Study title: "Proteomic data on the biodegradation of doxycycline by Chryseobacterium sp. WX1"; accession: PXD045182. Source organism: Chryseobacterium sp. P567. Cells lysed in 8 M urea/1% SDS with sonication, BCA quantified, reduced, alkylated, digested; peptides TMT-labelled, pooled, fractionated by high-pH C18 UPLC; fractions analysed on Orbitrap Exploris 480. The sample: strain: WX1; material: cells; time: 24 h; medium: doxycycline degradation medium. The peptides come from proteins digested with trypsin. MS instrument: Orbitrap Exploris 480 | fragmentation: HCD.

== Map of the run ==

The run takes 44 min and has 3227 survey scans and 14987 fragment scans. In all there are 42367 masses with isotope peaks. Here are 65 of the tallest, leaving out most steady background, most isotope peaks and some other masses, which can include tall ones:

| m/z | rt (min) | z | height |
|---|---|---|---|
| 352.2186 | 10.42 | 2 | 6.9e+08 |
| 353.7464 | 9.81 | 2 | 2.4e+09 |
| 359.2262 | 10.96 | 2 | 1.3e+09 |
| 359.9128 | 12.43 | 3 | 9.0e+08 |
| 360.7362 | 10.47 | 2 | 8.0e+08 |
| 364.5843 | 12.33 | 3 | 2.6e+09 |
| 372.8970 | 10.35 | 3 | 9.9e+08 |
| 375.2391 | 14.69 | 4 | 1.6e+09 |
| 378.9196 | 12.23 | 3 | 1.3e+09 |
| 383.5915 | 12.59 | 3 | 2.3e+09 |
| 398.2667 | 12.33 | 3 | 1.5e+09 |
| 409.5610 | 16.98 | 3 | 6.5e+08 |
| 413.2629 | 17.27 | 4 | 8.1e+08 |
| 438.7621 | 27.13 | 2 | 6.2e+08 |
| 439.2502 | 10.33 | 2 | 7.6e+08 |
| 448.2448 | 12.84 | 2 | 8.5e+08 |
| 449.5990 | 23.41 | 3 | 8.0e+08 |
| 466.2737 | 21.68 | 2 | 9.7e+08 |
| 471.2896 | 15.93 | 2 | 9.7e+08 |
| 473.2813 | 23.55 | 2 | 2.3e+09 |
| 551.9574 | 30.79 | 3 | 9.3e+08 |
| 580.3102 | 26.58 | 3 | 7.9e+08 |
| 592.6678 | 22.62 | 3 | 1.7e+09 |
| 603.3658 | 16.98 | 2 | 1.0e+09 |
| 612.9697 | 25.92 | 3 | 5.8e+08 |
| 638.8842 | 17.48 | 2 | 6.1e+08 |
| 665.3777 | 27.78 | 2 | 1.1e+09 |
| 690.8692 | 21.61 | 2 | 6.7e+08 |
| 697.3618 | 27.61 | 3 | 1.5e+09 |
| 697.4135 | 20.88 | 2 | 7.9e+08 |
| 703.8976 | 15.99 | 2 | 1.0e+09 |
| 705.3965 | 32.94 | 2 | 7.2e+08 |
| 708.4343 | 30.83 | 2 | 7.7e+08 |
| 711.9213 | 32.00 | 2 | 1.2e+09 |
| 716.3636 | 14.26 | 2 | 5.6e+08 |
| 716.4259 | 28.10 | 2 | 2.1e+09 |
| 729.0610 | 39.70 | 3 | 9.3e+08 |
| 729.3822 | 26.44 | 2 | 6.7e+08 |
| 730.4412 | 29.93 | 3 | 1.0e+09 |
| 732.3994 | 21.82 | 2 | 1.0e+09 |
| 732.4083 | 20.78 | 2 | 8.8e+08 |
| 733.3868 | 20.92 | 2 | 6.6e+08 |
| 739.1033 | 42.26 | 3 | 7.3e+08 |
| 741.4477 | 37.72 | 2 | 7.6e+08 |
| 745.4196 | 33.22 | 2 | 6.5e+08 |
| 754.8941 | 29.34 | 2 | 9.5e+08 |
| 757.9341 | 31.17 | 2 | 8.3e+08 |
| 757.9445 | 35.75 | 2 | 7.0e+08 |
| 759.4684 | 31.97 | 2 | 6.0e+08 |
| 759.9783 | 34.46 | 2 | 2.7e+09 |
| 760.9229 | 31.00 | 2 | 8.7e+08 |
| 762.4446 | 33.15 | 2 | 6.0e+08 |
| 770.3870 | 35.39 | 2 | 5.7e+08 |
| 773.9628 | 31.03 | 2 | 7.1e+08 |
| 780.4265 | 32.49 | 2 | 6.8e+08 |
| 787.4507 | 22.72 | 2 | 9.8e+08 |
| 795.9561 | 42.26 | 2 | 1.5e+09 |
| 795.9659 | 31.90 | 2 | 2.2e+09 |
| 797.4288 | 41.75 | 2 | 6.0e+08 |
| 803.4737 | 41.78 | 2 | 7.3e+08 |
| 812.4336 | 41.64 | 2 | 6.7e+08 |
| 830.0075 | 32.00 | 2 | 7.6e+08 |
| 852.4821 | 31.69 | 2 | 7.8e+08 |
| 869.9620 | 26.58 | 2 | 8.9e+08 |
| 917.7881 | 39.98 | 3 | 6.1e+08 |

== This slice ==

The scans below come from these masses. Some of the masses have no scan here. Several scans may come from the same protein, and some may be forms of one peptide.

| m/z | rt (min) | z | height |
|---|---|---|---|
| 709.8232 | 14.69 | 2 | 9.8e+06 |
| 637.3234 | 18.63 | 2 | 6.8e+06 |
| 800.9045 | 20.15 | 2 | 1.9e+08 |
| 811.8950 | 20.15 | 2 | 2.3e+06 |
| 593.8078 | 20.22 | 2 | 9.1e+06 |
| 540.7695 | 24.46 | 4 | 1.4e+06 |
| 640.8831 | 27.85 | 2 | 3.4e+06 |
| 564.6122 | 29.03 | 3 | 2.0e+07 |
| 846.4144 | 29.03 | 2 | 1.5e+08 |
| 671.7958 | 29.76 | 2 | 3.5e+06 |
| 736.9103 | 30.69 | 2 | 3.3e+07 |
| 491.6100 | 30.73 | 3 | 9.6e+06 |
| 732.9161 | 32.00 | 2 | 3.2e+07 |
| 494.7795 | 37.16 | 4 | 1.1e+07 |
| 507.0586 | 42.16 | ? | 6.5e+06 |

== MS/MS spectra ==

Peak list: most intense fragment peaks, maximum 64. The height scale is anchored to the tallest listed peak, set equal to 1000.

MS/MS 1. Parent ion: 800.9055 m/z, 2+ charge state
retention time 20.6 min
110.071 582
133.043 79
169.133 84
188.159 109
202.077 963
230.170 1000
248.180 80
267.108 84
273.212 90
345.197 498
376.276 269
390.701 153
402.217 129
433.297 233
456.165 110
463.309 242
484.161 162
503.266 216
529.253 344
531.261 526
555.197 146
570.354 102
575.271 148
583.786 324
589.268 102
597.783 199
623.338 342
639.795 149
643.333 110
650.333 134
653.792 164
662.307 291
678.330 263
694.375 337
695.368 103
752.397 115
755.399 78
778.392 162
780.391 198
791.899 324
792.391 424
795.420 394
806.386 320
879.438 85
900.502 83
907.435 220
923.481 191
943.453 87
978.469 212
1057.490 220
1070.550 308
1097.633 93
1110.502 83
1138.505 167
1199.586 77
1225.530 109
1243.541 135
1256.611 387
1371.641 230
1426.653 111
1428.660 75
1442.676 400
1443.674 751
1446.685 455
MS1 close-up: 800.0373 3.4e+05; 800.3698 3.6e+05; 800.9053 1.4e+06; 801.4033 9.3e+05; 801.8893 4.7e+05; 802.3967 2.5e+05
Best match: [TMT6plex]-DGEFQTAC[Carbamidomethyl]SK[TMT6plex] [high]
Peaks accounted for:
Imm-C(cam): 133.04
whole tag: 230.17
b1+: 345.20
y1+: 376.28
b2+: 402.22
y2+: 463.31
a3+: 503.27
b3+: 531.26
y3+: 623.34
a4+: 650.33
b4+: 678.33
y4+: 694.38
y5-NH3+: 778.39
prec-H2O++: 791.90
prec-NH3++: 792.39
y5+: 795.42
b5+: 806.39
a6+: 879.44
b6+: 907.44
y6+: 923.48
b7+: 978.47
y7+: 1070.55
a8+: 1110.50
b8+: 1138.51
y8+: 1199.59
b9+: 1225.53
y9+: 1256.61

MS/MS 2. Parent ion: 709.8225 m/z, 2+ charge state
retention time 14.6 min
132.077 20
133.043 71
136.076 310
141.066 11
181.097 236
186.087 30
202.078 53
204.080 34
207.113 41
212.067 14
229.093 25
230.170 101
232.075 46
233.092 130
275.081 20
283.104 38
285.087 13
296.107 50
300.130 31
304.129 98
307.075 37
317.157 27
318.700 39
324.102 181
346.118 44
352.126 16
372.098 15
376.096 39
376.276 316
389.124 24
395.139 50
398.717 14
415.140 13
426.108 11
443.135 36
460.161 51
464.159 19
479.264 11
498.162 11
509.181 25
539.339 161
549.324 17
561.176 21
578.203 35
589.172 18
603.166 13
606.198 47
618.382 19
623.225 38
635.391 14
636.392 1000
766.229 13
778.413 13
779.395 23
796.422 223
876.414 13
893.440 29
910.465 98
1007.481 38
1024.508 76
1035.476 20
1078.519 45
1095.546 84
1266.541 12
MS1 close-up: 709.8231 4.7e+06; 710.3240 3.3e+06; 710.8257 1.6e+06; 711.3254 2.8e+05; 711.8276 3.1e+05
Best match: YC[Carbamidomethyl]ANNC[Carbamidomethyl]PYK[TMT6plex] [high]
Peaks accounted for:
Imm-C(cam): 133.04
Imm-Y: 136.08
int. AN: 186.09
int. C[Carbamidomethyl]A-CO: 204.08
int. NN: 229.09
whole tag: 230.17
int. C[Carbamidomethyl]A: 232.08
int. NC[Carbamidomethyl]: 275.08
a2+: 296.11
int. ANN: 300.13
b2+: 324.10
int. C[Carbamidomethyl]AN: 346.12
y1+: 376.28
int. NNC[Carbamidomethyl]: 389.12
b3+: 395.14
y4++: 398.72
int. C[Carbamidomethyl]ANN: 460.16
b4+: 509.18
y2+: 539.34
b5-NH3+: 606.20
y3-H2O+: 618.38
b5+: 623.23
y3+: 636.39
b6-NH3+: 766.23
y4-H2O+: 778.41
y4-NH3+: 779.40
y4+: 796.42
y5-NH3+: 893.44
y5+: 910.47
y6-NH3+: 1007.48
y6+: 1024.51
y7-NH3+: 1078.52
y7+: 1095.55

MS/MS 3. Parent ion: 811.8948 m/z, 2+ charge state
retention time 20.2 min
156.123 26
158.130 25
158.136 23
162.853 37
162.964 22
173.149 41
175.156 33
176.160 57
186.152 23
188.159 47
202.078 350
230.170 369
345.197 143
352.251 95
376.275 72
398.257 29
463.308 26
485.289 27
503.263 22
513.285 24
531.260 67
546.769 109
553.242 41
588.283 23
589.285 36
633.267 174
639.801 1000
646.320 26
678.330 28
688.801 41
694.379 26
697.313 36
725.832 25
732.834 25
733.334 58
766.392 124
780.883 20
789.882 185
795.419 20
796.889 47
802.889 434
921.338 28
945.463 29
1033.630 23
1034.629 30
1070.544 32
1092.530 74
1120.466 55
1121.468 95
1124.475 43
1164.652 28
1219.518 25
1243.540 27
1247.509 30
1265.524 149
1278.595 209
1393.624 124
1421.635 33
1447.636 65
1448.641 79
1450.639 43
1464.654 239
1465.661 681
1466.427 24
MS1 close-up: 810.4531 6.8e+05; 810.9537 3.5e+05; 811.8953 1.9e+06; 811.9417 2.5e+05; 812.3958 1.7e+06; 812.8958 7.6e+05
Best match: no peptide assigned

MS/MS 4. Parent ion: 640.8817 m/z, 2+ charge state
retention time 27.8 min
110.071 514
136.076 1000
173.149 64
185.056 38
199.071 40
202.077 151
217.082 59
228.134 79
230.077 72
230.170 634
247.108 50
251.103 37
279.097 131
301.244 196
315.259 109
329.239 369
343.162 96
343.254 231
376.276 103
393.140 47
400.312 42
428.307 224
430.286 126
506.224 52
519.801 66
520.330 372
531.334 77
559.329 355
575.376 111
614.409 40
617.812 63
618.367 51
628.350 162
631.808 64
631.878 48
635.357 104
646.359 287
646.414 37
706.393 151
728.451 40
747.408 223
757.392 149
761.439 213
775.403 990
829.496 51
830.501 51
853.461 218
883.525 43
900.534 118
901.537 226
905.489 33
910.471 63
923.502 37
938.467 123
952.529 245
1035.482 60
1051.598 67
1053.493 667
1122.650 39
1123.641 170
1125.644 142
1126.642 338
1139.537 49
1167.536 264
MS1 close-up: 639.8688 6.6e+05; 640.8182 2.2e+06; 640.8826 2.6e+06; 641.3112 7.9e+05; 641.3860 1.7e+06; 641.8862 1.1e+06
Best match: [TMT6plex]-VVFADGSK[TMT6plex] [high]
Peaks accounted for:
whole tag: 230.17
a1+: 301.24
b1+: 329.24
y1+: 376.28
a2+: 400.31
b2+: 428.31
y3+: 520.33
b3+: 575.38
prec-H2O++: 631.88
y4+: 635.36
b4+: 646.41
y5+: 706.39
b5+: 761.44
y6+: 853.46
b7+: 905.49
y7+: 952.53

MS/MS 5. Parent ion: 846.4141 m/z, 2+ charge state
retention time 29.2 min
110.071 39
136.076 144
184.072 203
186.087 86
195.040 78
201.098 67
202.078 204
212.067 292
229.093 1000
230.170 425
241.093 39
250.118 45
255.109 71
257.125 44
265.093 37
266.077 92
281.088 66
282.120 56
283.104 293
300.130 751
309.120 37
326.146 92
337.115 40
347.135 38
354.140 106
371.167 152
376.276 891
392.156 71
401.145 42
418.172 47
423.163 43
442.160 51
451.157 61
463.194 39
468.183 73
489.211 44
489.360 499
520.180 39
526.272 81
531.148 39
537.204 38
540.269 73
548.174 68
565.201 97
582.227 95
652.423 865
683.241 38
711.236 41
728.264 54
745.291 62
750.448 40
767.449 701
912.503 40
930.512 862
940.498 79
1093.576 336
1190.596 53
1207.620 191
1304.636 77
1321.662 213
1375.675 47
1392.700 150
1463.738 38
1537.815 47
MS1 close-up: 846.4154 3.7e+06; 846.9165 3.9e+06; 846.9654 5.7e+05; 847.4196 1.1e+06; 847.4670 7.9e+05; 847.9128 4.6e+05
Best match: NNAANNYYDYLK[TMT6plex] [high]
Peaks accounted for:
Imm-Y: 136.08
int. NA: 186.09
a2+: 201.10
b2-NH3+: 212.07
b2+: 229.09
whole tag: 230.17
int. NAA: 257.13
b3-H2O+: 282.12
b3-NH3+: 283.10
b3+: 300.13
b4-NH3+: 354.14
b4+: 371.17
y1+: 376.28
int. NNY: 392.16
int. YYD: 442.16
int. ANNY: 463.19
b5-NH3+: 468.18
y2+: 489.36
b6-NH3+: 582.23
y3+: 652.42
b7-NH3+: 745.29
y4+: 767.45
y5-H2O+: 912.50
y5+: 930.51
y6+: 1093.58
y7-NH3+: 1190.60
y7+: 1207.62
y8-NH3+: 1304.64
y8+: 1321.66
y9-NH3+: 1375.68
y9+: 1392.70
y10+: 1463.74

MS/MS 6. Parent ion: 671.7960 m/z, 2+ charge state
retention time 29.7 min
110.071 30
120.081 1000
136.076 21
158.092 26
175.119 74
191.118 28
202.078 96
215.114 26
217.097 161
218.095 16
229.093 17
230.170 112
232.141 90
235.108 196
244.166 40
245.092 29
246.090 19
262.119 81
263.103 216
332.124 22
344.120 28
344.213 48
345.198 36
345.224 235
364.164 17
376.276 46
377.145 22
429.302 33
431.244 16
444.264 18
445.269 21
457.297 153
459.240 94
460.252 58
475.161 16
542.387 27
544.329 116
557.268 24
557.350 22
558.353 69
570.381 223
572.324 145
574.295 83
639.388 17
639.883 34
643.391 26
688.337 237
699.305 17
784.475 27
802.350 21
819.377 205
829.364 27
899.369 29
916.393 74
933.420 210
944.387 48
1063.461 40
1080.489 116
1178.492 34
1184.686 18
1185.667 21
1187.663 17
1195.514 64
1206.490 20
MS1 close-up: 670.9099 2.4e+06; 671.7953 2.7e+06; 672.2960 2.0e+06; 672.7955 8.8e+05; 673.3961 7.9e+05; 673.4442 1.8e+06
Best match: FDFNMNNDLGR [high]
Peaks accounted for:
Imm-F: 120.08
y1-NH3+: 158.09
y1+: 175.12
y2-NH3+: 215.11
int. NM-CO: 218.10
int. NN: 229.09
y2+: 232.14
a2+: 235.11
b2-H2O+: 245.09
int. NM: 246.09
int. FN: 262.12
b2+: 263.10
int. NND: 344.12
y3+: 345.22
int. DFN: 377.15
y4+: 460.25
int. MNND: 475.16
y5-NH3+: 557.27
y5+: 574.30
y6+: 688.34
y7-NH3+: 802.35
y7+: 819.38
y8-NH3+: 916.39
y8+: 933.42
y9-NH3+: 1063.46
y9+: 1080.49
y10-NH3+: 1178.49
y10+: 1195.51

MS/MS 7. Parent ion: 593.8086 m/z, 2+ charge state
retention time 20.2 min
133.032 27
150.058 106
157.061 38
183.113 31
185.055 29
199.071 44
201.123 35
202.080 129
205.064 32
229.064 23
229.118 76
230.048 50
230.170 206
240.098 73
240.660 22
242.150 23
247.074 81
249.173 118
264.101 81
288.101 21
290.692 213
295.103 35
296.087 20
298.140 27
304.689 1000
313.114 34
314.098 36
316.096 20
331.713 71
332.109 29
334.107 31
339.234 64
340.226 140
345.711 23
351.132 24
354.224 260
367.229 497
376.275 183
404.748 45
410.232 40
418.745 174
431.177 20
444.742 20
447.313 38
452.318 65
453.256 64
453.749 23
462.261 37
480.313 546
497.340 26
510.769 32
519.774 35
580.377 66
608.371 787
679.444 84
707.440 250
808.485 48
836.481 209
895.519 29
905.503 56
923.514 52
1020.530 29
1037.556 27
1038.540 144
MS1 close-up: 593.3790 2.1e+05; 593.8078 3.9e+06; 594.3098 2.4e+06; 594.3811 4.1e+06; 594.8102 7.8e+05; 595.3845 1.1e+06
Best match: [TMT6plex]-HIQVESNM [high]
Peaks accounted for:
y1+: 150.06
int. VE-CO: 201.12
int. SN: 202.08
int. VE: 229.12
whole tag: 230.17
int. IQ: 242.15
y2-NH3+: 247.07
y2+: 264.10
y3-NH3+: 334.11
a1+: 339.23
b4-NH3++: 345.71
y3+: 351.13
b4++: 354.22
b1+: 367.23
b5-NH3++: 410.23
b5++: 418.75
a2+: 452.32
b6-H2O++: 453.26
b6-NH3++: 453.75
b6++: 462.26
b2+: 480.31
b7-NH3++: 510.77
a3+: 580.38
b3+: 608.37
a4+: 679.44
b4+: 707.44
a5+: 808.49
b5+: 836.48
a6+: 895.52
b6-H2O+: 905.50
b6+: 923.51
b7-NH3+: 1020.53
b7+: 1037.56

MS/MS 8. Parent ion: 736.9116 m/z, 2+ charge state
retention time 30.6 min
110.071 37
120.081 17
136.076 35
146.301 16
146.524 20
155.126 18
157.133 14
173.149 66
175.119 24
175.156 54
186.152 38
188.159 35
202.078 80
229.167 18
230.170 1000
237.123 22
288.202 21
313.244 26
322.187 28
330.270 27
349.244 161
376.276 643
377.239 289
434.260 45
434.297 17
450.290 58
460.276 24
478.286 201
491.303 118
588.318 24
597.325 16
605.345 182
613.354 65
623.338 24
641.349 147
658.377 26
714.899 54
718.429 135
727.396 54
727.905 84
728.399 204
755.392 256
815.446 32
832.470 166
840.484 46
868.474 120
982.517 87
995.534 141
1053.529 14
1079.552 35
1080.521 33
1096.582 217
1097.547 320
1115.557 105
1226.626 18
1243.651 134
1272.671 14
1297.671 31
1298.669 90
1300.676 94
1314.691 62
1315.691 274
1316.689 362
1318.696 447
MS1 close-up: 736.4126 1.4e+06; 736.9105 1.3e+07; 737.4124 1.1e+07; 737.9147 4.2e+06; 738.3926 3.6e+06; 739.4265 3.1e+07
Best match: [TMT6plex]-FTYNLNDK[TMT6plex] [high]
Peaks accounted for:
Imm-F: 120.08
Imm-Y: 136.08
whole tag: 230.17
a1+: 349.24
y1+: 376.28
b1+: 377.24
a2+: 450.29
b2-H2O+: 460.28
b2+: 478.29
y2+: 491.30
y3-NH3+: 588.32
y3+: 605.35
a3+: 613.35
b3-H2O+: 623.34
b3+: 641.35
y4+: 718.43
a4+: 727.40
prec-H2O++: 727.91
prec-NH3++: 728.40
b4+: 755.39
y5-NH3+: 815.45
y5+: 832.47
a5+: 840.48
b5+: 868.47
b6+: 982.52
y6+: 995.53
b7-NH3+: 1080.52
y7+: 1096.58
b7+: 1097.55

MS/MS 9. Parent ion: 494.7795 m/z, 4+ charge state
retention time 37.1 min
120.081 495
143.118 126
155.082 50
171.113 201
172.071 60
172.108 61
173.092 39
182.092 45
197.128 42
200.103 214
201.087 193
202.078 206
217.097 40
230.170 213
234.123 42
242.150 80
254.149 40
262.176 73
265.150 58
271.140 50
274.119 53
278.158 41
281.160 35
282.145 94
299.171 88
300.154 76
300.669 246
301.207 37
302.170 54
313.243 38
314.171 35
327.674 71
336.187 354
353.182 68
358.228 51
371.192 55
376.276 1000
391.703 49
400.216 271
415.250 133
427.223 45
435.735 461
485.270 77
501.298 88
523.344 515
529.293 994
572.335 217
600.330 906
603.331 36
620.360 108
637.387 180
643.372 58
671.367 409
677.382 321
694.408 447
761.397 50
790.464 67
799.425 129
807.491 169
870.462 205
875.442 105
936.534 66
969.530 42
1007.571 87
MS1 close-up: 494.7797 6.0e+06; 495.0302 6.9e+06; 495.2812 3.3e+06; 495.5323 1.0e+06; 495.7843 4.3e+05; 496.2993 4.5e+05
Best match: [TMT6plex]-AGGNAAQAVAELGNFK[TMT6plex] [high]
Peaks accounted for:
Imm-F: 120.08
int. AV-CO: 143.12
int. AV: 171.11
int. GN: 172.07
int. AQ-CO: 172.11
int. AE-CO: 173.09
int. AQ: 200.10
int. AE: 201.09
whole tag: 230.17
int. AVA: 242.15
y2++: 262.18
int. AAQ: 271.14
int. VAE-H2O: 282.15
int. QAV: 299.17
int. VAE: 300.15
b1+: 301.21
int. AEL: 314.17
b2+: 358.23
int. AVAE: 371.19
y1+: 376.28
b3+: 415.25
a4+: 501.30
y2+: 523.34
b4+: 529.29
a5+: 572.34
b5+: 600.33
y3-NH3+: 620.36
y3+: 637.39
a6+: 643.37
b6+: 671.37
y4-NH3+: 677.38
y4+: 694.41
y5-NH3+: 790.46
b7+: 799.43
y5+: 807.49
b8+: 870.46
y6+: 936.53
b9+: 969.53
y7+: 1007.57

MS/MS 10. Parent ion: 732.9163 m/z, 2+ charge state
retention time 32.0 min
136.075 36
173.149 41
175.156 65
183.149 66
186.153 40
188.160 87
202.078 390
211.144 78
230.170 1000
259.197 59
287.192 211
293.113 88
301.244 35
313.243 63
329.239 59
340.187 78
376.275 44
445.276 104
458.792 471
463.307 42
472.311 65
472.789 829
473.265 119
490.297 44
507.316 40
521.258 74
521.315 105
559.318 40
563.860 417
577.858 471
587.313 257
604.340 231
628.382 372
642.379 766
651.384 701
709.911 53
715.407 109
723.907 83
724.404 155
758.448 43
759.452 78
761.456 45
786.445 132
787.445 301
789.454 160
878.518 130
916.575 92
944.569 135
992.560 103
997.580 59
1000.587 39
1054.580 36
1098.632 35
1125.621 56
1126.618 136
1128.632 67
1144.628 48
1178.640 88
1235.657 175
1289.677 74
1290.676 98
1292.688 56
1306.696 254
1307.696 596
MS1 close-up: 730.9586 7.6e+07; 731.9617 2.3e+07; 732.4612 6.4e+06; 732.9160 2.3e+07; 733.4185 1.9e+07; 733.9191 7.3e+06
Best match: [TMT6plex]-GWNK[TMT6plex]PLEY [high]
Peaks accounted for:
Imm-Y: 136.08
whole tag: 230.17
a1+: 259.20
b1+: 287.19
y2-H2O+: 293.11
int. PLE: 340.19
a2+: 445.28
b4++: 472.79
y4+: 521.26
b5++: 521.32
a3+: 559.32
b6++: 577.86
b3+: 587.31
b7++: 642.38
prec-H2O++: 723.91
prec-NH3++: 724.40
y5+: 878.52
a4+: 916.58
b4+: 944.57
y6+: 992.56
y7+: 1178.64

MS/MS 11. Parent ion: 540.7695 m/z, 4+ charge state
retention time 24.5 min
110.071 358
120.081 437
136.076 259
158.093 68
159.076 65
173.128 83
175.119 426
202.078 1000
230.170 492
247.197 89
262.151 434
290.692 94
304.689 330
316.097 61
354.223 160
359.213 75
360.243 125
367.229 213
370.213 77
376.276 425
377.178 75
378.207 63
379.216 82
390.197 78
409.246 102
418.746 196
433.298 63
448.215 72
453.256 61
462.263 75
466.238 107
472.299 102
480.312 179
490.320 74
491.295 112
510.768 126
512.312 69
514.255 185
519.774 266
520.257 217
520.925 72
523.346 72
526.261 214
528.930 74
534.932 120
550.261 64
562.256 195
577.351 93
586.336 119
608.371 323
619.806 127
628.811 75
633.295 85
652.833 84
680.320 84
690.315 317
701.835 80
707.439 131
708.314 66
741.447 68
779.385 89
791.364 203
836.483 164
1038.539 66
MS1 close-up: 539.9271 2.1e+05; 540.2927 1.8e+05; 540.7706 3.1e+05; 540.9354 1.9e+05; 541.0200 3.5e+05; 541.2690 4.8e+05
Against scan 7, this peptide measures about 973.45 Da heavier. Shared peaks include scan 7's b1+, b2+, b3+, b4+, b4++, b5+, b5++ and b6++.
Best match: [TMT6plex]-HIQVESN[Deamidated]MSLTGANADSR [high]
Peaks accounted for:
Imm-H: 110.07
y1-NH3+: 158.09
int. TG: 159.08
y1+: 175.12
whole tag: 230.17
y2+: 262.15
b3++: 304.69
b4++: 354.22
b1+: 367.23
y3+: 377.18
b5++: 418.75
y4+: 448.22
b6-H2O++: 453.26
b6++: 462.26
b2+: 480.31
b7-H2O++: 510.77
b7++: 519.77
y5+: 562.26
b3+: 608.37
b9-H2O++: 619.81
b9++: 628.81
y6+: 633.30
y7+: 690.32
b4+: 707.44
y8+: 791.36
b5+: 836.48
b7+: 1038.54

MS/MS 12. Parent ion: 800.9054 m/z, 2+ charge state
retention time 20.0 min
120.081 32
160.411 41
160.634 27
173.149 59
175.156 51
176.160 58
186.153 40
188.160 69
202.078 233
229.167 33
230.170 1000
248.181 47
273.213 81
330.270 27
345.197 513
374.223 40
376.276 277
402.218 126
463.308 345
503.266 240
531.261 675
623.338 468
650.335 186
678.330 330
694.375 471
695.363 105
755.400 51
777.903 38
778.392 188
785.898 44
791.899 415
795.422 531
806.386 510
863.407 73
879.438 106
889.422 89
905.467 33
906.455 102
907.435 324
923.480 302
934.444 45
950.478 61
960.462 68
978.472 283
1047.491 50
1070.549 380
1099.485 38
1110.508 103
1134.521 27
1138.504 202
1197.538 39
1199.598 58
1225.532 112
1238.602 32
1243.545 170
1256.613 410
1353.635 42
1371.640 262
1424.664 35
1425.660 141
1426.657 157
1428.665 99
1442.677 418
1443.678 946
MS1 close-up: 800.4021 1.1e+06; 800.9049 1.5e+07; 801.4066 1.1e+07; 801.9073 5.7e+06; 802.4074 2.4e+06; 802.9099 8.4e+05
Same precursor as scan 1. Recurring here: that scan's y2+, y3+, y4+, y5+, y6+, y7+, y8+ and y9+.
Best match: [TMT6plex]-DGEFQTAC[Carbamidomethyl]SK[TMT6plex] [high]
Peaks accounted for:
Imm-F: 120.08
whole tag: 230.17
b1+: 345.20
a2+: 374.22
y1+: 376.28
b2+: 402.22
y2+: 463.31
a3+: 503.27
b3+: 531.26
y3+: 623.34
a4+: 650.34
b4+: 678.33
y4+: 694.38
y5-NH3+: 778.39
prec-H2O++: 791.90
y5+: 795.42
b5+: 806.39
a6+: 879.44
b6-H2O+: 889.42
y6-H2O+: 905.47
y6-NH3+: 906.46
b6+: 907.44
y6+: 923.48
a7+: 950.48
b7-H2O+: 960.46
b7+: 978.47
y7+: 1070.55
a8+: 1110.51
b8+: 1138.50
a9+: 1197.54
y8+: 1199.60
b9+: 1225.53
y9-H2O+: 1238.60
y9+: 1256.61

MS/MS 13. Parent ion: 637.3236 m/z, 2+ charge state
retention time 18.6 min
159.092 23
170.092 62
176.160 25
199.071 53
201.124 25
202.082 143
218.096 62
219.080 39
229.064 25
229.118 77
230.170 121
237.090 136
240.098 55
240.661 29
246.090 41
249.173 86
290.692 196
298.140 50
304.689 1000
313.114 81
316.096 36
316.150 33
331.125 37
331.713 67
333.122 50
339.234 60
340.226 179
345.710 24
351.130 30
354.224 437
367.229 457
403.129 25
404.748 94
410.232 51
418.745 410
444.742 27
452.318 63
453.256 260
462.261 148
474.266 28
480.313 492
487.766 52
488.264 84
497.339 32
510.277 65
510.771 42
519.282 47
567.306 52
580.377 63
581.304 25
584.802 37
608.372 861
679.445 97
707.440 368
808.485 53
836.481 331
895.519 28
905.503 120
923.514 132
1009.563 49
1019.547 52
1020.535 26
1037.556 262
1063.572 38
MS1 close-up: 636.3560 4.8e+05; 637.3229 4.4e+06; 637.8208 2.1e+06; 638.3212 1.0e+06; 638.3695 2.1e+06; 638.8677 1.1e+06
Against scan 7, the neutral mass is about 87.03 Da heavier. Shared peaks include that scan's b3+, b4+, b4++, b5+, b5++, b6+, b6++ and b7+. Moved by the same mass: that scan's y1+ to 237.09 (y2+ here), y2+ to 351.13 (y3+ here).
Best match: [TMT6plex]-HIQVESNMS [high]
Peaks accounted for:
int. VE-CO: 201.12
int. SN: 202.08
int. NM-CO: 218.10
y2-H2O+: 219.08
int. VE: 229.12
whole tag: 230.17
y2+: 237.09
int. NM: 246.09
int. VES-H2O: 298.14
int. ESN-H2O: 313.11
int. VES: 316.15
int. ESN: 331.13
y3-H2O+: 333.12
a1+: 339.23
b4-NH3++: 345.71
y3+: 351.13
b4++: 354.22
b1+: 367.23
b5-NH3++: 410.23
b5++: 418.75
a2+: 452.32
b6-H2O++: 453.26
b6++: 462.26
b2+: 480.31
b7-H2O++: 510.28
b7-NH3++: 510.77
b7++: 519.28
a3+: 580.38
b8++: 584.80
b3+: 608.37
a4+: 679.45
b4+: 707.44
a5+: 808.49
b5+: 836.48
a6+: 895.52
b6-H2O+: 905.50
b6+: 923.51
a7+: 1009.56
b7-H2O+: 1019.55
b7-NH3+: 1020.54
b7+: 1037.56

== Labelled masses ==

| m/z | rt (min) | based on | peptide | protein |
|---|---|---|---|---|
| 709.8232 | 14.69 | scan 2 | YC[Carbamidomethyl]ANNC[Carbamidomethyl]PYK[TMT6plex] | 4Fe-4S dicluster domain-containing protein (A0A411DRM4) |
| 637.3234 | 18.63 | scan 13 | [TMT6plex]-HIQVESNMS | 4Fe-4S dicluster domain-containing protein (A0A411DRM4) |
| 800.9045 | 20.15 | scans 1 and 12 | [TMT6plex]-DGEFQTAC[Carbamidomethyl]SK[TMT6plex] | 4Fe-4S dicluster domain-containing protein (A0A411DRM4) |
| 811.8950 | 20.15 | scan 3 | unlabelled | - |
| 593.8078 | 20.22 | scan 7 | [TMT6plex]-HIQVESNM | 4Fe-4S dicluster domain-containing protein (A0A411DRM4) |
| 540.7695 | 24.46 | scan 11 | [TMT6plex]-HIQVESN[Deamidated]MSLTGANADSR | 4Fe-4S dicluster domain-containing protein (A0A411DRM4) |
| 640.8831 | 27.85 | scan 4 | [TMT6plex]-VVFADGSK[TMT6plex] | 4Fe-4S dicluster domain-containing protein (A0A411DRM4) |
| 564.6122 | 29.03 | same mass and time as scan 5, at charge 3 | NNAANNYYDYLK[TMT6plex] | 4Fe-4S dicluster domain-containing protein (A0A411DRM4) |
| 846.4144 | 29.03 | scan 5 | NNAANNYYDYLK[TMT6plex] | 4Fe-4S dicluster domain-containing protein (A0A411DRM4) |
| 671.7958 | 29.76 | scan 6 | FDFNMNNDLGR | 4Fe-4S dicluster domain-containing protein (A0A411DRM4) |
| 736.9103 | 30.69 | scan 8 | [TMT6plex]-FTYNLNDK[TMT6plex] | 4Fe-4S dicluster domain-containing protein (A0A411DRM4) |
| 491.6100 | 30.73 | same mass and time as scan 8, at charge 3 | [TMT6plex]-FTYNLNDK[TMT6plex] | 4Fe-4S dicluster domain-containing protein (A0A411DRM4) |
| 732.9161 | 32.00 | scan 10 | [TMT6plex]-GWNK[TMT6plex]PLEY | 4Fe-4S dicluster domain-containing protein (A0A411DRM4) |
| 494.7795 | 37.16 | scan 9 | [TMT6plex]-AGGNAAQAVAELGNFK[TMT6plex] | 4Fe-4S dicluster domain-containing protein (A0A411DRM4) |
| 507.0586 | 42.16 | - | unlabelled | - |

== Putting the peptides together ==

- Scans 1, 2, 4, 5, 6, 7, 8, 9, 10, 11, 12 and 13: 11 peptides of 4Fe-4S dicluster domain-containing protein (EU348_18225, A0A411DRM4, Chryseobacterium indologenes). These scans cover residues 277-294, 338-345, 485-496, 528-543, 717-724, 884-892, 899-917 and 958-967 of its 1020 residues.